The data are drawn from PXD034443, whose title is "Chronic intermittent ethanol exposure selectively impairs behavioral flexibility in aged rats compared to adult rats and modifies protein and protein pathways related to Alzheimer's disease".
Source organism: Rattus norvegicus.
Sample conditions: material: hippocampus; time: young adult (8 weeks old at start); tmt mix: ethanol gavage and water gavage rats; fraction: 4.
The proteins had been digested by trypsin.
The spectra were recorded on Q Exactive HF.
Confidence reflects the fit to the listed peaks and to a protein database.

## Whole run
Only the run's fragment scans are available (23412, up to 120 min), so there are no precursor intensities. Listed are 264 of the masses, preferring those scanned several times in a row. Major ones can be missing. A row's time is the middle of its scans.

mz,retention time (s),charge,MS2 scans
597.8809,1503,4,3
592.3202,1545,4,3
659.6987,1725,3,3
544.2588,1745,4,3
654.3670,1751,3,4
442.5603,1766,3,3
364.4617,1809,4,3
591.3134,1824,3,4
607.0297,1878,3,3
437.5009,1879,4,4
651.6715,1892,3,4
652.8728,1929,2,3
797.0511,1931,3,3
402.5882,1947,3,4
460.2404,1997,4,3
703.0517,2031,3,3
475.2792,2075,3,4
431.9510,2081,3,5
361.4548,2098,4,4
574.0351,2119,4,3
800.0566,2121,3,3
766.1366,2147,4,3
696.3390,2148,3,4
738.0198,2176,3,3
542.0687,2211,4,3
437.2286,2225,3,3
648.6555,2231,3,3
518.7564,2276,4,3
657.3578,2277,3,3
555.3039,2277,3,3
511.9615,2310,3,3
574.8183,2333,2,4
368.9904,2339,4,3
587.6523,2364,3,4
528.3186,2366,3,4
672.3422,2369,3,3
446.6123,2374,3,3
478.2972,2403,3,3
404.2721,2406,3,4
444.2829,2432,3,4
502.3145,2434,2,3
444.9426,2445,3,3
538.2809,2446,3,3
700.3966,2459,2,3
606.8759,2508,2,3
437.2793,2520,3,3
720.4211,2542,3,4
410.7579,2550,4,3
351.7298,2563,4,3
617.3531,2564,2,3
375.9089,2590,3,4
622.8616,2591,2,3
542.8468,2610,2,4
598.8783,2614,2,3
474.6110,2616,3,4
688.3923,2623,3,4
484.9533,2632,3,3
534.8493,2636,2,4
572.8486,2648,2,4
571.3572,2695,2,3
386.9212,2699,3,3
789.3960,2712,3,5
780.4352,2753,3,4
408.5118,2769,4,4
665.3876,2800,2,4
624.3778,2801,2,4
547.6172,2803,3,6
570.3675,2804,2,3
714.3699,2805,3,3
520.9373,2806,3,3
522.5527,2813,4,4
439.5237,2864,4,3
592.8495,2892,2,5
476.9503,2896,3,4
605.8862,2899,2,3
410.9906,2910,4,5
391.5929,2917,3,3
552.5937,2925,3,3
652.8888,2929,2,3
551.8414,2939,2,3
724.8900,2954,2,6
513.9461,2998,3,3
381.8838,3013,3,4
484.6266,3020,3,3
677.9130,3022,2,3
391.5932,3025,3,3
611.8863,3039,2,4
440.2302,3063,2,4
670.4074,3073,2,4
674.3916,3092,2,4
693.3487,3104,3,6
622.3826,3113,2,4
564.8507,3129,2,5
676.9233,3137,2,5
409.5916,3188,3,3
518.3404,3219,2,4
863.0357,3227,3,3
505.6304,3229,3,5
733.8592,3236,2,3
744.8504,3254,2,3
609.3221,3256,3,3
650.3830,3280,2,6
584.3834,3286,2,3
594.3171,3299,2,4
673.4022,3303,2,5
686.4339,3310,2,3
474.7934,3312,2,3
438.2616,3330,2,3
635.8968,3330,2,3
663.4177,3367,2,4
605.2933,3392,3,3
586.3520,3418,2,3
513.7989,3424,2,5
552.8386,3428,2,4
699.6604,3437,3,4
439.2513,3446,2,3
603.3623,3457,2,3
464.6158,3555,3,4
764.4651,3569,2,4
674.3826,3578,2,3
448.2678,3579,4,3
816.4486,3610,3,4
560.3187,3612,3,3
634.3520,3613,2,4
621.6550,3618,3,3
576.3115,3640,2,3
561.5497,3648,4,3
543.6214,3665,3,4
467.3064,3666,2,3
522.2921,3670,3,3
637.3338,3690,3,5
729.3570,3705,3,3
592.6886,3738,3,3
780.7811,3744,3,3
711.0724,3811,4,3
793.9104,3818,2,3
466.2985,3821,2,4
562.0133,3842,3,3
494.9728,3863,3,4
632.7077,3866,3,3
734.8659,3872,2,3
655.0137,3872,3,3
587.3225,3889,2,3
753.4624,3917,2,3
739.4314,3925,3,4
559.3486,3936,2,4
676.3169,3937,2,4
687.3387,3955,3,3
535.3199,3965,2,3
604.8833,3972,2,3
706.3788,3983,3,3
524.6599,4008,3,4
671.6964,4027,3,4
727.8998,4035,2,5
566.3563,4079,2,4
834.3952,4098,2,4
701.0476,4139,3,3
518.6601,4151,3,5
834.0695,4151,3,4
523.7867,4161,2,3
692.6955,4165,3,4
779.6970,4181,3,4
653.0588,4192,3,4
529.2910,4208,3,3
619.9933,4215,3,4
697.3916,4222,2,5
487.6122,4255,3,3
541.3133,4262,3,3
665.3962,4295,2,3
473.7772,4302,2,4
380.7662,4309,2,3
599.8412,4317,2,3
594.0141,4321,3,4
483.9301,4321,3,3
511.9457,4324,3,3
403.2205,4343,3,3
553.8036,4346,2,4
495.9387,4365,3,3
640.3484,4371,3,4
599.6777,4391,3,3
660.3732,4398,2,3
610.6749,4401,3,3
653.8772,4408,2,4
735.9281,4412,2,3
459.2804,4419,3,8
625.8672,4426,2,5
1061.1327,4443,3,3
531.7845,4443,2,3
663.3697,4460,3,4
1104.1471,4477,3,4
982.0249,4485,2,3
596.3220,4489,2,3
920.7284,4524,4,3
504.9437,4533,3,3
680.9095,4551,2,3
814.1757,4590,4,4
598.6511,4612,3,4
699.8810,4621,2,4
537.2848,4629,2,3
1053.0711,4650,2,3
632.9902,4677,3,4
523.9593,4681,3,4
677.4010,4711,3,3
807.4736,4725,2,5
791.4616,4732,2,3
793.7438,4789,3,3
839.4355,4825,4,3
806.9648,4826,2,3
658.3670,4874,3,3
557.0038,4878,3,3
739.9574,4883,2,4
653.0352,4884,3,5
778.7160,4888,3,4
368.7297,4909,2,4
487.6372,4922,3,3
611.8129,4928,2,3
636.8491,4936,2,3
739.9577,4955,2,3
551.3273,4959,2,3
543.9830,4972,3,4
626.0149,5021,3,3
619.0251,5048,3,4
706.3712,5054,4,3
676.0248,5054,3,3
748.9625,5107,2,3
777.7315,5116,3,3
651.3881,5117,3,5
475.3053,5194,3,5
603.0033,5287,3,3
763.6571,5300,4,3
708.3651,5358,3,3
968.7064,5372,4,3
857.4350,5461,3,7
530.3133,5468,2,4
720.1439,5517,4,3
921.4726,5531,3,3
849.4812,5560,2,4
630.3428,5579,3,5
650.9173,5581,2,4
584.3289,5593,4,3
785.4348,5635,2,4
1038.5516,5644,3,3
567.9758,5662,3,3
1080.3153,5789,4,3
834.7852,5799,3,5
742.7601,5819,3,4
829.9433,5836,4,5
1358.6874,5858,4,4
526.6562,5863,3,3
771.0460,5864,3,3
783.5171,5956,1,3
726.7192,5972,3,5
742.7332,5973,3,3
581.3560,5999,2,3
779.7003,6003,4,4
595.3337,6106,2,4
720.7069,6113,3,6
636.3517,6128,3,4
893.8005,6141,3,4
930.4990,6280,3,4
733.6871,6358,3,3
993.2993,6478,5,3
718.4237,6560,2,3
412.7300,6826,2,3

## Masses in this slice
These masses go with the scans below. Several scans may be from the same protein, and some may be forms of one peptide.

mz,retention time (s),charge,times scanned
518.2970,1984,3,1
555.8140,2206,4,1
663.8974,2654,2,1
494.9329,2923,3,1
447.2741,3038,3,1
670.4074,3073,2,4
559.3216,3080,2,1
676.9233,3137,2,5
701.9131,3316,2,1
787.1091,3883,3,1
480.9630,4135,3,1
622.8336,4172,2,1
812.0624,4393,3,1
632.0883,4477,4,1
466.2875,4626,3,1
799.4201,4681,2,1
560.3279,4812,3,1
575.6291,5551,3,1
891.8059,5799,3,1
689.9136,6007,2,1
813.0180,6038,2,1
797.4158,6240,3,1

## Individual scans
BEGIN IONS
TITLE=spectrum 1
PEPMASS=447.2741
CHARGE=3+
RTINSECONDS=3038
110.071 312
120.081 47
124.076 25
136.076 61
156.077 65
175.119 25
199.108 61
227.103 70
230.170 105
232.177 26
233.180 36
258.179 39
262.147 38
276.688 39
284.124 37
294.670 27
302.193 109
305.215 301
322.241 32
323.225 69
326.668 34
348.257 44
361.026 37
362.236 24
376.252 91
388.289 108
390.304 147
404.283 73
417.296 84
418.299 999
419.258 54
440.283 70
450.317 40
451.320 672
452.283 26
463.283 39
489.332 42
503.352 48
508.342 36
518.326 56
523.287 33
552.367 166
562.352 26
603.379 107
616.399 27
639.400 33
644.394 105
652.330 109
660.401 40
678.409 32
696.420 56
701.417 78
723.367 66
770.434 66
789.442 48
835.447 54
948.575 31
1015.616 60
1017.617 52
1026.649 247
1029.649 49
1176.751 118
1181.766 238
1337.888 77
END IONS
Proposed peptides:
1. (+304.21)-LPEGSTK(+304.21) (0.99)
Fragment assignments:
mz,ion
276.688,y2++
284.124,int. PEG
305.215,whole tag
390.304,a1
418.299,b1
451.320,y1
552.367,y2
616.399,a3
639.400,y3
644.394,b3
678.409,y4-H2O
696.420,y4
701.417,b4
770.434,b5-H2O

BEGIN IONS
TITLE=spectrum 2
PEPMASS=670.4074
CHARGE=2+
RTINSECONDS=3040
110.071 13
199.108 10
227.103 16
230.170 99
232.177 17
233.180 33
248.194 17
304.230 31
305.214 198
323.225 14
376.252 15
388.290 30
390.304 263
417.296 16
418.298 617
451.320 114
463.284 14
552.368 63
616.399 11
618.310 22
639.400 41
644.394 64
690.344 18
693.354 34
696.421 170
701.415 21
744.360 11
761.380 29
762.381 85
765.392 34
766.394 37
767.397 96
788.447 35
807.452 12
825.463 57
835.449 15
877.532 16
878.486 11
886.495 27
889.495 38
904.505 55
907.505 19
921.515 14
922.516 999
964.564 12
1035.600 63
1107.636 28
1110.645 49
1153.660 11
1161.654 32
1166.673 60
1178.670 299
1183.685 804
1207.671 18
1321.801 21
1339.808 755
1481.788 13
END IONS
The same neutral mass as scan 1, at another charge and at about the same time. Shared peaks include scan 1's b1, b3, b4, y1, y2, y3 and y4.
Proposed peptides:
1. (+304.21)-LPEGSTK(+304.21) (0.99)
Fragment assignments:
mz,ion
199.108,int. PE-CO
227.103,int. PE
305.214,whole tag
390.304,a1
418.298,b1
451.320,y1
552.368,y2
616.399,a3
639.400,y3
644.394,b3
696.421,y4
701.415,b4
788.447,b5
807.452,y5-H2O
825.463,y5
889.495,b6
904.505,y6-H2O
922.516,y6
1339.808,precursor

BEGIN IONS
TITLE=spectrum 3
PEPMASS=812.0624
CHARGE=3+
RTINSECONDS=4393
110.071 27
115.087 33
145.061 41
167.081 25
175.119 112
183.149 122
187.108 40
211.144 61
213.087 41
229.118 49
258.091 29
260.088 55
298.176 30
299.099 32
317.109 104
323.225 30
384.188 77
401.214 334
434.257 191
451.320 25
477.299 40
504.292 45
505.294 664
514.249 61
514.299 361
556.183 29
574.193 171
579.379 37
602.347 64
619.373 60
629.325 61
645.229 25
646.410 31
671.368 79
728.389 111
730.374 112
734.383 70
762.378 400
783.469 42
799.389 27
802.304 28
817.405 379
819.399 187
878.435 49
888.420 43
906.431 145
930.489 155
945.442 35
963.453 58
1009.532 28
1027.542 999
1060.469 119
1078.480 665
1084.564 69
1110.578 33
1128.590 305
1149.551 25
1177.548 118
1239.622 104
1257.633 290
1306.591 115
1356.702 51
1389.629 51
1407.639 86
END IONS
Proposed peptides:
1. (+304.21)-EAPC(+57.02)GSGDVETPLSTDIPER (0.99)
Fragment assignments:
mz,ion
145.061,int. GS
175.119,y1
183.149,int. PL-CO
211.144,int. PL
229.118,int. VE
258.091,int. PC(+57.02)
260.088,int. SGD
298.176,int. PLS
317.109,int. GSGD
384.188,y3-NH3
401.214,y3
434.257,b1
477.299,a2
505.294,b2
514.249,int. PLSTD
514.299,y4
574.193,int. PC(+57.02)GSGD
602.347,b3
629.325,y5
730.374,y6
734.383,a4
762.378,b4
799.389,y7-H2O
817.405,y7
819.399,b5
878.435,a6
888.420,b6-H2O
906.431,b6
930.489,y8
945.442,b7-H2O
963.453,b7
1009.532,y9-H2O
1027.542,y9
1060.469,b8-H2O
1078.480,b8
1110.578,y10-H2O
1128.590,y10
1149.551,a9
1177.548,b9
1239.622,y11-H2O
1257.633,y11
1306.591,b10
1356.702,y12
1389.629,b11-H2O
1407.639,b11

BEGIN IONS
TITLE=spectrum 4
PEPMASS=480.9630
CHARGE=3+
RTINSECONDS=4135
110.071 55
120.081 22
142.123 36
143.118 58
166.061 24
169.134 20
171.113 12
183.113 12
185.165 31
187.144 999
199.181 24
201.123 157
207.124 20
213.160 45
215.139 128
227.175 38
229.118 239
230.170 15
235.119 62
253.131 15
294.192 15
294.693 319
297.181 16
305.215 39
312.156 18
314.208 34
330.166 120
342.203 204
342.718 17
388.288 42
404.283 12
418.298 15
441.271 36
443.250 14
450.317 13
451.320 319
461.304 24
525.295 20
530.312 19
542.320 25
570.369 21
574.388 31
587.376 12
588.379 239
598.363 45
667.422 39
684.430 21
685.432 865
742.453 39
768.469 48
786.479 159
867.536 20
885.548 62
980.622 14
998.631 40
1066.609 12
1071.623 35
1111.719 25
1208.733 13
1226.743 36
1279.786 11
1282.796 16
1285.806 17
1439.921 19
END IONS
Proposed peptides:
1. TLDLLVTPHK(+304.21) (0.99)
Fragment assignments:
mz,ion
110.071,immonium H
183.113,int. VT-H2O
185.165,int. LV-CO
187.144,a2
199.181,int. LL-CO
201.123,int. VT
207.124,int. PH-CO
213.160,int. LV
215.139,b2
227.175,int. LL
229.118,int. LD
235.119,int. PH
294.693,y2++
305.215,whole tag
312.156,b3-H2O
314.208,int. LVT
330.166,b3
342.203,int. LDL
441.271,int. DLLV
443.250,b4
451.320,y1
570.369,y2-H2O
588.379,y2
667.422,y3-H2O
685.432,y3
768.469,y4-H2O
786.479,y4
867.536,y5-H2O
885.548,y5
980.622,y6-H2O
998.631,y6
1111.719,y7
1208.733,y8-H2O
1226.743,y8

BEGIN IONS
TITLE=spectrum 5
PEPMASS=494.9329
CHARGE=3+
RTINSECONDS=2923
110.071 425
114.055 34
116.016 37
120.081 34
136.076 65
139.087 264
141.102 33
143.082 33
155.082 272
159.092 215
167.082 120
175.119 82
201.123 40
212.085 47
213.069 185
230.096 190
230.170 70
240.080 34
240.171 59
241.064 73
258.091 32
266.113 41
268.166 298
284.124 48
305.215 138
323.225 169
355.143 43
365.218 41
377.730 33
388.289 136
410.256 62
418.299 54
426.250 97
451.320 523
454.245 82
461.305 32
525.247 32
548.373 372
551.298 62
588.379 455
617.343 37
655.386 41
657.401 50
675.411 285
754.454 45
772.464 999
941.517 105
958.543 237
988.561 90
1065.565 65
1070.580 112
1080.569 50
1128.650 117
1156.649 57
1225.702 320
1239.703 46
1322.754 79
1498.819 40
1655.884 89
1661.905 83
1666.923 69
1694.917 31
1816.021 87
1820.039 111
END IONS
Proposed peptides:
1. C(+57.02)PPGIWPSHK(+304.21) (0.99)
Fragment assignments:
mz,ion
110.071,immonium H
155.082,int. PG
159.092,immonium W
230.096,a2
240.080,b2-H2O
258.091,b2
268.166,int. PGI
305.215,whole tag
355.143,b3
365.218,int. PPGI
377.730,y4-H2O++
451.320,y1
454.245,int. PGIW
525.247,b5
551.298,int. PPGIW
588.379,y2
657.401,y3-H2O
675.411,y3
754.454,y4-H2O
772.464,y4
941.517,y5-NH3
958.543,y5
1128.650,y7
1225.702,y8
1322.754,y9

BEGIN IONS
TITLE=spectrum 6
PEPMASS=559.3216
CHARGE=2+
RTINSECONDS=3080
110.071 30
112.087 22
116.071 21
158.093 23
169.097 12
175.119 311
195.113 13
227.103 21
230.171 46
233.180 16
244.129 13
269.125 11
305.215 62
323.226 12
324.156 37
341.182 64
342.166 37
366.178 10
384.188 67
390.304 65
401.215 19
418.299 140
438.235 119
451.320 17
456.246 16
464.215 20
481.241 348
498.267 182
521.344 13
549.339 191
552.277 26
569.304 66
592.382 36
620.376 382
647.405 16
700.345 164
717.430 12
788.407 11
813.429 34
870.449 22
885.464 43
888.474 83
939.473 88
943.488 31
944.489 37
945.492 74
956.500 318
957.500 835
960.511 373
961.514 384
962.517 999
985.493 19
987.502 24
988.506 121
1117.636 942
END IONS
Proposed peptides:
1. (+304.21)-IMAPPER (0.99)
Fragment assignments:
mz,ion
112.087,immonium R-NH3
158.093,y1-NH3
175.119,y1
305.215,whole tag
324.156,int. PPE
342.166,y6-NH3++
384.188,y3-NH3
390.304,a1
401.215,y3
418.299,b1
481.241,y4-NH3
498.267,y4
521.344,a2
549.339,b2
552.277,y5-NH3
569.304,y5
592.382,a3
620.376,b3
700.345,y6
717.430,b4
1117.636,precursor

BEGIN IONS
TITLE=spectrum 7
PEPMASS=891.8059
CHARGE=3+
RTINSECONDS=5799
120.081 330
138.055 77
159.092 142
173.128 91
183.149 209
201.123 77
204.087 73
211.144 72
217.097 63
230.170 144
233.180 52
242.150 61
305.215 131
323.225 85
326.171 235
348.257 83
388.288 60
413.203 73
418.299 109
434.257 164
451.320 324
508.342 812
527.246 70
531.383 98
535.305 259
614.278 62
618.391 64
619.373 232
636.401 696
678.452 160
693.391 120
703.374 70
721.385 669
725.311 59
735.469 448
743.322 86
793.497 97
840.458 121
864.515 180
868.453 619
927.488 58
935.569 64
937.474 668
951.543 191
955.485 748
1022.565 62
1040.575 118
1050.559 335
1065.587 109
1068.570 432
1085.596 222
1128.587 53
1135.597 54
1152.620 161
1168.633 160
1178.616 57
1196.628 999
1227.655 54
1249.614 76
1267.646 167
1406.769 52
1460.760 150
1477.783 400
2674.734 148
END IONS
Proposed peptides:
1. (+304.21)-ETWFSLQPIDSNSEVQGK(+304.21) (0.99)
Fragment assignments:
mz,ion
120.081,immonium F
159.092,immonium W
173.128,int. SL-CO
183.149,int. PI-CO
201.123,int. SL
211.144,int. PI
242.150,int. LQ
305.215,whole tag
326.171,int. PID
413.203,int. PIDS
434.257,b1
451.320,y1
508.342,y2
527.246,int. PIDSN
535.305,b2
614.278,int. PIDSNS
618.391,y3-H2O
619.373,y3-NH3
636.401,y3
693.391,a3
703.374,b3-H2O
721.385,b3
735.469,y4
840.458,a4
864.515,y5
868.453,b4
927.488,a5
937.474,b5-H2O
951.543,y6
955.485,b5
1040.575,a6
1050.559,b6-H2O
1065.587,y7
1068.570,b6
1135.597,y8-NH3
1152.620,y8
1168.633,a7
1178.616,b7-H2O
1196.628,b7
1267.646,y9
1406.769,b9
1460.760,y11-NH3
1477.783,y11

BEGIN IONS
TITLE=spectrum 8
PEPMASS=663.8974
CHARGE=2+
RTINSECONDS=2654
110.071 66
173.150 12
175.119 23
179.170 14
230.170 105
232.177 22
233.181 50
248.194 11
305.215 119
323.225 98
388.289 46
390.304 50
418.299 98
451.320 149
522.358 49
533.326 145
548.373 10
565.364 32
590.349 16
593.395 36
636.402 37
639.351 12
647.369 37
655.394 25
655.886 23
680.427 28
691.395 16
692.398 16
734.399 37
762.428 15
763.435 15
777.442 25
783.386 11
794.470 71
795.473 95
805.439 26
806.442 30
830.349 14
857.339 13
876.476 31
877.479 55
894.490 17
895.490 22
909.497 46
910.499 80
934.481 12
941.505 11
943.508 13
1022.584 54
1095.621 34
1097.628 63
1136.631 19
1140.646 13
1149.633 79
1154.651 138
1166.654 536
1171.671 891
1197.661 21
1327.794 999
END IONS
Proposed peptides:
1. (+304.21)-LDNSAAK(+304.21) (0.99)
Fragment assignments:
mz,ion
305.215,whole tag
390.304,a1
418.299,b1
451.320,y1
522.358,y2
533.326,b2
593.395,y3
647.369,b3
680.427,y4
734.399,b4
777.442,y5-NH3
794.470,y5
805.439,b5
876.476,b6
909.497,y6

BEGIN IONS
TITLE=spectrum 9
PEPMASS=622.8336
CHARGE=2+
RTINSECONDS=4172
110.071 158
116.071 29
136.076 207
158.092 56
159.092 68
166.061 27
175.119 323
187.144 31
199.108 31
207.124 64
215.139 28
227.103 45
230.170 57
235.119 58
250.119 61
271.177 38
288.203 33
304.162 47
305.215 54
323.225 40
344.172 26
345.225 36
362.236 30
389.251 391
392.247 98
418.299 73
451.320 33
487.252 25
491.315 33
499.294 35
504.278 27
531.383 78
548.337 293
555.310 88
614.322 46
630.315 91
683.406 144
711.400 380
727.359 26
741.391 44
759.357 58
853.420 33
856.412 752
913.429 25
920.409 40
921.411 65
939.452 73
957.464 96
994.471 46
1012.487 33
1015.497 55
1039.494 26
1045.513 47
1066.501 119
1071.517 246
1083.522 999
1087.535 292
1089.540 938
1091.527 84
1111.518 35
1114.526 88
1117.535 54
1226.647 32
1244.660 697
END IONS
Proposed peptides:
1. (+304.21)-SYWDTLR (0.99)
Fragment assignments:
mz,ion
136.076,immonium Y
158.092,y1-NH3
159.092,immonium W
175.119,y1
271.177,y2-NH3
288.203,y2
305.215,whole tag
389.251,y3
392.247,b1
487.252,y4-NH3
504.278,y4
555.310,b2
614.322,precursor-NH3++
741.391,b3
853.420,y6
856.412,b4
939.452,b5-H2O
957.464,b5
1244.660,precursor

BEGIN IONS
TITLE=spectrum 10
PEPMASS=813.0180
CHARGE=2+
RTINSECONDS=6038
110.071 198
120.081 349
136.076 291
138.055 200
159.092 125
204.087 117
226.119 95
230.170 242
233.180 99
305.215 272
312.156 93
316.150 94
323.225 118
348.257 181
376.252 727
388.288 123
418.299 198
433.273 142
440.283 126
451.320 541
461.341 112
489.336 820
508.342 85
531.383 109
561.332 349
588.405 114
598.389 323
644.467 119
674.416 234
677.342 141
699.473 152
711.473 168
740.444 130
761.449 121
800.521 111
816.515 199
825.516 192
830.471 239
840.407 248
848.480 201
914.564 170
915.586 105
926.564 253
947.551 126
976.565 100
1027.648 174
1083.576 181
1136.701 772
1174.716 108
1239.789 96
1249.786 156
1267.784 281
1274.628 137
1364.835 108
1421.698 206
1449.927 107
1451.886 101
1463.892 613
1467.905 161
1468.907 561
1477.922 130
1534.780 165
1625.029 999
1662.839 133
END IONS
Proposed peptides:
1. (+304.21)-ALPLTNLFK(+304.21) (0.99)
Fragment assignments:
mz,ion
120.081,immonium F
305.215,whole tag
348.257,a1
376.252,b1
451.320,y1
461.341,a2
489.336,b2
598.389,y2
699.473,b4
711.473,y3
800.521,b5
825.516,y4
914.564,b6
926.564,y5
1027.648,b7
1136.701,y7
1174.716,b8
1249.786,y8
1625.029,precursor

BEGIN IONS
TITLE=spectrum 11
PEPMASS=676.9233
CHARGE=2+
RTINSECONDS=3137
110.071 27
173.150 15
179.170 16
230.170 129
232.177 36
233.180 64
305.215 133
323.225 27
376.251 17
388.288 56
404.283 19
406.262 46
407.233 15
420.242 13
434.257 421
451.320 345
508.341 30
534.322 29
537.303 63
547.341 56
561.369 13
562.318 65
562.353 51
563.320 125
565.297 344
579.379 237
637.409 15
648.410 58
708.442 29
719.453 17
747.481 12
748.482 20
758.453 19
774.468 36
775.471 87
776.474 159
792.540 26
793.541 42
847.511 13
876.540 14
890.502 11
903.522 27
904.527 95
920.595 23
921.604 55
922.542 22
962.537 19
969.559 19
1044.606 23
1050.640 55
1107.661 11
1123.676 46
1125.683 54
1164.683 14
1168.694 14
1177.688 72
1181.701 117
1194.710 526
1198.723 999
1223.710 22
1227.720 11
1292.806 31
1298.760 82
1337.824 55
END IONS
Proposed peptides:
1. (+304.21)-ELNLAGK(+304.21) (0.90)
Fragment assignments:
mz,ion
305.215,whole tag
406.262,a1
434.257,b1
451.320,y1
508.341,y2
547.341,b2
561.369,y3-H2O
562.353,y3-NH3
579.379,y3
774.468,b4

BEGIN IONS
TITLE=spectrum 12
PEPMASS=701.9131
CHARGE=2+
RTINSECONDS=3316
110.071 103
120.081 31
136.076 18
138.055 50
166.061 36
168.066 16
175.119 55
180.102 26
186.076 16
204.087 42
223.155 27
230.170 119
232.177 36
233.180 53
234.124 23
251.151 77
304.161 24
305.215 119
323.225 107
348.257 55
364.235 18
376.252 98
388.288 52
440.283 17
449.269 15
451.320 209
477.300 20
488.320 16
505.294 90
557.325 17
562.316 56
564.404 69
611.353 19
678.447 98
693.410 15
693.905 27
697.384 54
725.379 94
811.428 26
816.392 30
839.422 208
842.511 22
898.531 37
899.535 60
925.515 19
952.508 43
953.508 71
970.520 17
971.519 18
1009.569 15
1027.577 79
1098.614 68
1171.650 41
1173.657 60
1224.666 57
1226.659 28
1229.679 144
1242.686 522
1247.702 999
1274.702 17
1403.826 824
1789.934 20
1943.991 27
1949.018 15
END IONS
Proposed peptides:
1. (+304.21)-AEGYNLK(+304.21) (0.99)
Fragment assignments:
mz,ion
136.076,immonium Y
305.215,whole tag
348.257,a1
376.252,b1
451.320,y1
477.300,a2
505.294,b2
562.316,b3
564.404,y2
678.447,y3
697.384,a4
725.379,b4
811.428,a5
839.422,b5
898.531,y5
952.508,b6
1009.569,y6-H2O
1027.577,y6

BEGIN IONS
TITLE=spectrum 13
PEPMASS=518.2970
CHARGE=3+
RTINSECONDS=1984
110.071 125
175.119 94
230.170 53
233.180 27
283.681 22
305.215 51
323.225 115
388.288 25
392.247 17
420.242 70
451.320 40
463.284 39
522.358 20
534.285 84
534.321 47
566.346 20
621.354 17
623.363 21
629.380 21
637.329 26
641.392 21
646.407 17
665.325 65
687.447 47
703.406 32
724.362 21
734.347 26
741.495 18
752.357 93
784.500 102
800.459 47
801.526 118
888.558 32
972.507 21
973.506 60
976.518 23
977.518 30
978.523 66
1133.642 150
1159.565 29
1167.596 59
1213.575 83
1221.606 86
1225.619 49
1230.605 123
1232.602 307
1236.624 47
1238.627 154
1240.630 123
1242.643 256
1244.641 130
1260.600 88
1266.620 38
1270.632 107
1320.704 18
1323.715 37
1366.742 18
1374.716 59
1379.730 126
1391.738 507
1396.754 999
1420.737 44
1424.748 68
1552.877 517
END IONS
Proposed peptides:
1. (+304.21)-DNMSPPK(+304.21)R (0.99)
Fragment assignments:
mz,ion
175.119,y1
305.215,whole tag
392.247,a1
420.242,b1
534.285,b2
637.329,a3
665.325,b3
687.447,y3-NH3
724.362,a4
734.347,b4-H2O
752.357,b4
784.500,y4-NH3
801.526,y4
888.558,y5
1133.642,y7
1552.877,precursor

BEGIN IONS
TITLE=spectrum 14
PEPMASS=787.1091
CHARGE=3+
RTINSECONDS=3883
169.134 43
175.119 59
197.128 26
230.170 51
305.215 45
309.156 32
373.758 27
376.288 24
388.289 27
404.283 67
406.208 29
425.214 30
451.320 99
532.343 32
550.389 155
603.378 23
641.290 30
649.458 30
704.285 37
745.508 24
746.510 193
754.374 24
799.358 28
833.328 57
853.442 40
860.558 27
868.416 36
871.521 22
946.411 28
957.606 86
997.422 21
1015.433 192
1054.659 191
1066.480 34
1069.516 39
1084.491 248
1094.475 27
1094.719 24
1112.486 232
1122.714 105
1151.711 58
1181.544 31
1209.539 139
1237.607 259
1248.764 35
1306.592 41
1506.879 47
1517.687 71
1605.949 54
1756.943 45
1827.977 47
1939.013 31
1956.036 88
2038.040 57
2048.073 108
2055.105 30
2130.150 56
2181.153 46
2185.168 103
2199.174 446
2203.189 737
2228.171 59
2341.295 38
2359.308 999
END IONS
Proposed peptides:
1. (+304.21)-VQASK(+304.21)PASEVISEYSR (0.99)
Fragment assignments:
mz,ion
175.119,y1
305.215,whole tag
376.288,a1
404.283,b1
425.214,y3
532.343,b2
603.378,b3
641.290,y5
754.374,y6
853.442,y7
1069.516,y9
1094.719,a5
1122.714,b5
1237.607,y11
1506.879,b9
1605.949,b10
1756.943,y13
1827.977,y14
1939.013,y15-NH3
1956.036,y15
2359.308,precursor

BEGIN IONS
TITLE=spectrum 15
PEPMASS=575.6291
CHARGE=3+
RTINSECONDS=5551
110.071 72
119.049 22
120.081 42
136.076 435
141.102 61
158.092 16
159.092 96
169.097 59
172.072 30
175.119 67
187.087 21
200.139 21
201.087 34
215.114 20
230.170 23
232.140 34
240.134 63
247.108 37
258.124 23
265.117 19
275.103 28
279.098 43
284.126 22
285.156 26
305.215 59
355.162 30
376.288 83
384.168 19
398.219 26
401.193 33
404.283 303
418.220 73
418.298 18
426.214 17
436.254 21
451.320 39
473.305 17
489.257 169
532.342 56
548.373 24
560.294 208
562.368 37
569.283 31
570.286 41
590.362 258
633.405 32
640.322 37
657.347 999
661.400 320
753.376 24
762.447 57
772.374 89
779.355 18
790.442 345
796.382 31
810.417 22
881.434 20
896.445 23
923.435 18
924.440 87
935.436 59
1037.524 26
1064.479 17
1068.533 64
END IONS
Proposed peptides:
1. (+304.21)-VWAEYDPAAWGR (0.99)
Fragment assignments:
mz,ion
136.076,immonium Y
141.102,int. PA-CO
158.092,y1-NH3
159.092,immonium W
169.097,int. PA
175.119,y1
201.087,int. AE
215.114,y2-NH3
232.140,y2
240.134,int. PAA
258.124,int. WA
279.098,int. YD
284.126,int. DPA
305.215,whole tag
355.162,int. DPAA
376.288,a1
401.193,y3-NH3
404.283,b1
418.220,y3
426.214,int. PAAW
489.257,y4
560.294,y5
562.368,a2
590.362,b2
633.405,a3
640.322,y6-NH3
657.347,y6
661.400,b3
762.447,a4
772.374,y7
790.442,b4
935.436,y8
1064.479,y9
1068.533,b6

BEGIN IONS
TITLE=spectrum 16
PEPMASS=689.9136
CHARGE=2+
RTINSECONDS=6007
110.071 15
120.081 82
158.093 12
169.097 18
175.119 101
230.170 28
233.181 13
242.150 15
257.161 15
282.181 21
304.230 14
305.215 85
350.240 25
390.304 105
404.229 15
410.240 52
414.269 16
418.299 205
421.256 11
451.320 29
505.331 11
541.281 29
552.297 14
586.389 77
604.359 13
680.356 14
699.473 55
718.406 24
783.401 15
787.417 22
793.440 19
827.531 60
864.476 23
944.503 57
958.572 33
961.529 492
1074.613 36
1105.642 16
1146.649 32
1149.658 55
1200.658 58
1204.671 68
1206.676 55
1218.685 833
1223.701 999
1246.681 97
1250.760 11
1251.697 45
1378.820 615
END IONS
Proposed peptides:
1. (+304.21)-LPALQMFVR (0.99)
Fragment assignments:
mz,ion
120.081,immonium F
158.093,y1-NH3
175.119,y1
257.161,y2-NH3
282.181,int. PAL
305.215,whole tag
390.304,a1
404.229,y3-NH3
410.240,int. PALQ
418.299,b1
421.256,y3
541.281,int. PALQM
552.297,y4
586.389,b3
680.356,y5
699.473,b4
793.440,y6
827.531,b5
864.476,y7
944.503,y8-NH3
958.572,b6
961.529,y8
1105.642,b7
1378.820,precursor

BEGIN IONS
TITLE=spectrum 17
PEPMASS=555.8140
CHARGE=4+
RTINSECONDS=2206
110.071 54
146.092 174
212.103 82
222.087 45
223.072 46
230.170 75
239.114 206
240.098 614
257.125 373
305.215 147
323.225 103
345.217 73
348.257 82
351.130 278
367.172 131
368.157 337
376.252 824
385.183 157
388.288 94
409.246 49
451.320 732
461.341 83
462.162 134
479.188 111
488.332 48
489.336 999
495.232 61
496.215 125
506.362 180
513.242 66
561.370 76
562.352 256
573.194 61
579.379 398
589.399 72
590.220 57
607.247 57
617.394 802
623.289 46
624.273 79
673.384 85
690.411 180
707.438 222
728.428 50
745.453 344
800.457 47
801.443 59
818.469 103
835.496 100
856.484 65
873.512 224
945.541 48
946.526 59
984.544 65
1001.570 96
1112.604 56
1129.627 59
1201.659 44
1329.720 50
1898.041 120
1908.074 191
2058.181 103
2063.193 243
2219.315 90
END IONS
Proposed peptides:
1. (+304.21)-ALQQQQQQQQQQK(+304.21) (0.99)
Fragment assignments:
mz,ion
257.125,int. QQ
305.215,whole tag
348.257,a1
376.252,b1
385.183,int. QQQ
451.320,y1
461.341,a2
489.336,b2
513.242,int. QQQQ
561.370,y2-H2O
562.352,y2-NH3
579.379,y2
589.399,a3
617.394,b3
690.411,y3-NH3
707.438,y3
728.428,b4-NH3
745.453,b4
818.469,y4-NH3
835.496,y4
856.484,b5-NH3
873.512,b5
946.526,y5-NH3
984.544,b6-NH3
1001.570,b6
1112.604,b7-NH3
1129.627,b7

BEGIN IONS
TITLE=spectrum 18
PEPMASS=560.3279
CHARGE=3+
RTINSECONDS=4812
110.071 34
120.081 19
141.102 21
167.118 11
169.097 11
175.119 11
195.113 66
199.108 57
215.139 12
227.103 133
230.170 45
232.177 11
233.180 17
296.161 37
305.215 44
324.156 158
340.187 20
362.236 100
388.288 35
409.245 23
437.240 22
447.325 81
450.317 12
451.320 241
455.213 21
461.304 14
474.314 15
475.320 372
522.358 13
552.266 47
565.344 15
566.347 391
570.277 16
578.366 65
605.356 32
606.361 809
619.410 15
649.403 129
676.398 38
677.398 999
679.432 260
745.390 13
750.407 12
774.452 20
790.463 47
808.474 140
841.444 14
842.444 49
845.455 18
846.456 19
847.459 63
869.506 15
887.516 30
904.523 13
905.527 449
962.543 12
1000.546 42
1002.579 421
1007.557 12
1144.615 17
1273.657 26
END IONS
Proposed peptides:
1. (+304.21)-GIMAPPEIDK(+304.21) (0.99)
Fragment assignments:
mz,ion
141.102,int. AP-CO
167.118,int. PP-CO
169.097,int. AP
195.113,int. PP
199.108,int. PE-CO
227.103,int. PE
305.215,whole tag
324.156,int. PPE
340.187,int. PEI
362.236,b1
437.240,int. PPEI
447.325,a2
451.320,y1
455.213,int. PEID
475.320,b2
552.266,int. PPEID
566.347,y2
578.366,a3
606.361,b3
649.403,a4
677.398,b4
679.432,y3
774.452,b5
790.463,y4-H2O
808.474,y4
887.516,y5-H2O
905.527,y5
1000.546,b7
1002.579,y6

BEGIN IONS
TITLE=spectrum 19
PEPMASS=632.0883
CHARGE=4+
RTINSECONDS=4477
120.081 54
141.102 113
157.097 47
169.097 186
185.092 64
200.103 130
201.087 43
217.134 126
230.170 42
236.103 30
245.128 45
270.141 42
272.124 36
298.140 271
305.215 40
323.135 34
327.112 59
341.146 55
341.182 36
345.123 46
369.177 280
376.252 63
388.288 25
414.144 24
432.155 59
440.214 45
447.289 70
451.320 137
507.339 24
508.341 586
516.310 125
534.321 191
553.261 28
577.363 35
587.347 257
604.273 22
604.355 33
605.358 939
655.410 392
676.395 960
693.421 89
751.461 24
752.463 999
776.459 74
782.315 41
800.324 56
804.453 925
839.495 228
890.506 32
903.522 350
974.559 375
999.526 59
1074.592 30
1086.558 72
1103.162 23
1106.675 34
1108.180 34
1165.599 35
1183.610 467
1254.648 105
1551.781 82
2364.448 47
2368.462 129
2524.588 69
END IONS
Proposed peptides:
1. (+304.21)-AASAAQVAPAEAPSC(+57.02)SPFGK(+304.21) (0.99)
Fragment assignments:
mz,ion
120.081,immonium F
141.102,int. AP-CO
157.097,int. PS-CO
169.097,int. AP
185.092,int. PS
200.103,int. AQ
201.087,int. AE
217.134,int. PF-CO
245.128,int. PF
272.124,int. AEA
298.140,int. PAE
305.215,whole tag
327.112,int. PSC(+57.02)-H2O
345.123,int. PSC(+57.02)
369.177,int. APAE
376.252,b1
432.155,int. PSC(+57.02)S
447.289,b2
451.320,y1
508.341,y2
516.310,b3-H2O
534.321,b3
553.261,int. PAEAPS
577.363,a4
587.347,b4-H2O
605.358,b4
655.410,y3
676.395,b5
752.463,y4
776.459,a6
804.453,b6
839.495,y5
903.522,b7
974.559,b8
999.526,y6
1086.558,y7
1165.599,y8-H2O
1183.610,y8
1254.648,y9
1551.781,y12

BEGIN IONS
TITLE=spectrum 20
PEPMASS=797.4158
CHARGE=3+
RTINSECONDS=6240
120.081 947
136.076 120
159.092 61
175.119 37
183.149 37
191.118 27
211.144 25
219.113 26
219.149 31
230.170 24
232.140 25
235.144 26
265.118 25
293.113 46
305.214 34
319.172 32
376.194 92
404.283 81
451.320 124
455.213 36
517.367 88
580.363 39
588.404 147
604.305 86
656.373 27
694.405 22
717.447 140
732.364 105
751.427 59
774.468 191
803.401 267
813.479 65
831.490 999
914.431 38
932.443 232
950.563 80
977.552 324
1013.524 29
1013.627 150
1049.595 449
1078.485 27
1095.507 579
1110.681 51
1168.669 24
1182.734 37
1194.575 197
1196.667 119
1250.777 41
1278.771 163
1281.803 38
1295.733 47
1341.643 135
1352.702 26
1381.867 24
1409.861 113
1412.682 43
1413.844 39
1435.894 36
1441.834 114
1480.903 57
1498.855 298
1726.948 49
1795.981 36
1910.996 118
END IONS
Proposed peptides:
1. (+304.21)-VLAEGGFAFVYEAQDLGSGR (0.99)
Fragment assignments:
mz,ion
120.081,immonium F
136.076,immonium Y
175.119,y1
191.118,int. FA-CO
219.113,int. FA
232.140,y2
265.118,int. YE-CO
293.113,int. YE
305.214,whole tag
319.172,y3
376.194,y4
404.283,b1
517.367,b2
588.404,b3
604.305,y6
717.447,b4
732.364,y7
774.468,b5
803.401,y8
813.479,b6-H2O
831.490,b6
914.431,y9-H2O
932.443,y9
1049.595,b8
1078.485,y10-NH3
1095.507,y10
1168.669,a9
1194.575,y11
1196.667,b9
1295.733,b10
1341.643,y12
1412.682,y13

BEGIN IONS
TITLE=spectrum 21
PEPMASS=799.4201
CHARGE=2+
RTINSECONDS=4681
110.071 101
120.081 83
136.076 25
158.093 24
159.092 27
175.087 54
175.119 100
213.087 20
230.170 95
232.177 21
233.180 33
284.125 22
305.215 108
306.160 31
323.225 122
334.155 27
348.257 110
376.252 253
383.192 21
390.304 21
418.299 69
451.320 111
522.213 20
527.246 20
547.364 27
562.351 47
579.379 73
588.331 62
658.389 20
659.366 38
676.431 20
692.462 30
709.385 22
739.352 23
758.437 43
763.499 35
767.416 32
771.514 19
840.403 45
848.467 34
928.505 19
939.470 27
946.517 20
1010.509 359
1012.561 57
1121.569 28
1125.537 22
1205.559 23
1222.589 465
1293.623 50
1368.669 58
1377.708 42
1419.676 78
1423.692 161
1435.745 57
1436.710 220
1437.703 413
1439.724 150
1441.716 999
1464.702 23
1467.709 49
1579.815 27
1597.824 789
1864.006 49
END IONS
Proposed peptides:
1. (+304.21)-APDAVTSLC(+57.02)FGR (0.99)
Fragment assignments:
mz,ion
120.081,immonium F
158.093,y1-NH3
175.119,y1
284.125,int. PDA
305.215,whole tag
348.257,a1
376.252,b1
383.192,int. PDAV
522.213,y4-NH3
588.331,b3
659.366,b4
739.352,y6
758.437,b5
840.403,y7
928.505,b7-H2O
939.470,y8
946.517,b7
1010.509,y9
1125.537,y10
1205.559,y11-NH3
1222.589,y11
1597.824,precursor

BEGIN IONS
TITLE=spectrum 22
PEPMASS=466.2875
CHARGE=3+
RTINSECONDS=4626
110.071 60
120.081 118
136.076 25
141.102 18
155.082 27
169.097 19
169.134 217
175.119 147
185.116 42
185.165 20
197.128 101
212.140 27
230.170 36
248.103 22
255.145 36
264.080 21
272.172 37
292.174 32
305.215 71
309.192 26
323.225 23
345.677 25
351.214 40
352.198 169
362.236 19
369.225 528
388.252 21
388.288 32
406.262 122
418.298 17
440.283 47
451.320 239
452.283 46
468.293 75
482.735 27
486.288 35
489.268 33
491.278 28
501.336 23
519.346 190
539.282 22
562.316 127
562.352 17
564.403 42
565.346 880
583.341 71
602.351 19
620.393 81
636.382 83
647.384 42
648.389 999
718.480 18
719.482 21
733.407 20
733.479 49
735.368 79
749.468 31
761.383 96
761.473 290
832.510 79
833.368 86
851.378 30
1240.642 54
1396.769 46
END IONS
Proposed peptides:
1. (+304.21)-TLELAPVPPR (0.99)
Fragment assignments:
mz,ion
141.102,int. AP-CO
169.097,int. AP
169.134,int. PV-CO
175.119,y1
185.116,y3++
197.128,int. PV
255.145,y2-NH3
272.172,y2
305.215,whole tag
351.214,y3-H2O
352.198,y3-NH3
369.225,y3
406.262,b1
468.293,y4
501.336,b2-H2O
519.346,b2
565.346,y5
620.393,a3
636.382,y6
648.389,b3
733.479,a4
749.468,y7
761.473,b4
832.510,b5

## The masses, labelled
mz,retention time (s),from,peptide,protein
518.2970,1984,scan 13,(+304.21)-DNMSPPK(+304.21)R,Cracdl
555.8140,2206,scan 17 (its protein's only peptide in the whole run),(+304.21)-ALQQQQQQQQQQK(+304.21),Gigyf2 (rests on one peptide)
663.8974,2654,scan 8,(+304.21)-LDNSAAK(+304.21),Cracdl
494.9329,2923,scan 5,C(+57.02)PPGIWPSHK(+304.21),Gak
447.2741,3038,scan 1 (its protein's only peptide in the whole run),(+304.21)-LPEGSTK(+304.21),Nudcd1 (rests on one peptide)
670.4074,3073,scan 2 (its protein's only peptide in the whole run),(+304.21)-LPEGSTK(+304.21),Nudcd1 (rests on one peptide)
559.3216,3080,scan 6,(+304.21)-IMAPPER,Cracdl
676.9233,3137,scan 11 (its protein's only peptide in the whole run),(+304.21)-ELNLAGK(+304.21),Ctc1 (rests on one peptide)
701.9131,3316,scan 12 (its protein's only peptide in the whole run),(+304.21)-AEGYNLK(+304.21),Ppp2r2d (rests on one peptide)
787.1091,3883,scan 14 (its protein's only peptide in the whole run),(+304.21)-VQASK(+304.21)PASEVISEYSR,Use1 (rests on one peptide)
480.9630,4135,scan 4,TLDLLVTPHK(+304.21),Cacna1a
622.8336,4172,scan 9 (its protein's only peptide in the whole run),(+304.21)-SYWDTLR,Micu3 (rests on one peptide)
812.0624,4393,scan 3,(+304.21)-EAPC(+57.02)GSGDVETPLSTDIPER,Cracdl
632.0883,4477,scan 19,(+304.21)-AASAAQVAPAEAPSC(+57.02)SPFGK(+304.21),Mpp1
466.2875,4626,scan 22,(+304.21)-TLELAPVPPR,Dlgap3
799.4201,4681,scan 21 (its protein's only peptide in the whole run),(+304.21)-APDAVTSLC(+57.02)FGR,Bbs1 (rests on one peptide)
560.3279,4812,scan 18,(+304.21)-GIMAPPEIDK(+304.21),Cracdl
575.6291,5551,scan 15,(+304.21)-VWAEYDPAAWGR,a variant or close relative of Cacna1a
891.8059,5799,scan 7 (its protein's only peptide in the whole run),(+304.21)-ETWFSLQPIDSNSEVQGK(+304.21),Rasa2 (rests on one peptide)
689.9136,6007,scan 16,(+304.21)-LPALQMFVR,Mpp1
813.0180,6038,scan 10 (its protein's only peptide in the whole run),(+304.21)-ALPLTNLFK(+304.21),Cse1l (rests on one peptide)
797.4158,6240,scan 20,(+304.21)-VLAEGGFAFVYEAQDLGSGR,Gak

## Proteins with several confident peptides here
- Scans 3, 6, 8, 13 and 18: 5 peptides of CRACD like (Cracdl, A0A8I6AQQ3). These scans cover residues 250-256, 421-440, 496-510 and 608-617 of its 1160 residues.
- Scans 4 and 15: 2 peptides of Voltage-dependent P/Q-type calcium channel subunit alpha-1A (Cacna1a, P54282) or of its close relatives.
- Scans 5 and 20: 2 peptides of Cyclin-G-associated kinase (Gak, P97874). These scans cover residues 45-64 and 542-551 of its 1305 residues.
- Scans 16 and 19: 2 peptides of 55 kDa erythrocyte membrane protein (Mpp1, Q6F6B2). These scans cover residues 157-165 and 229-248 of its 467 residues.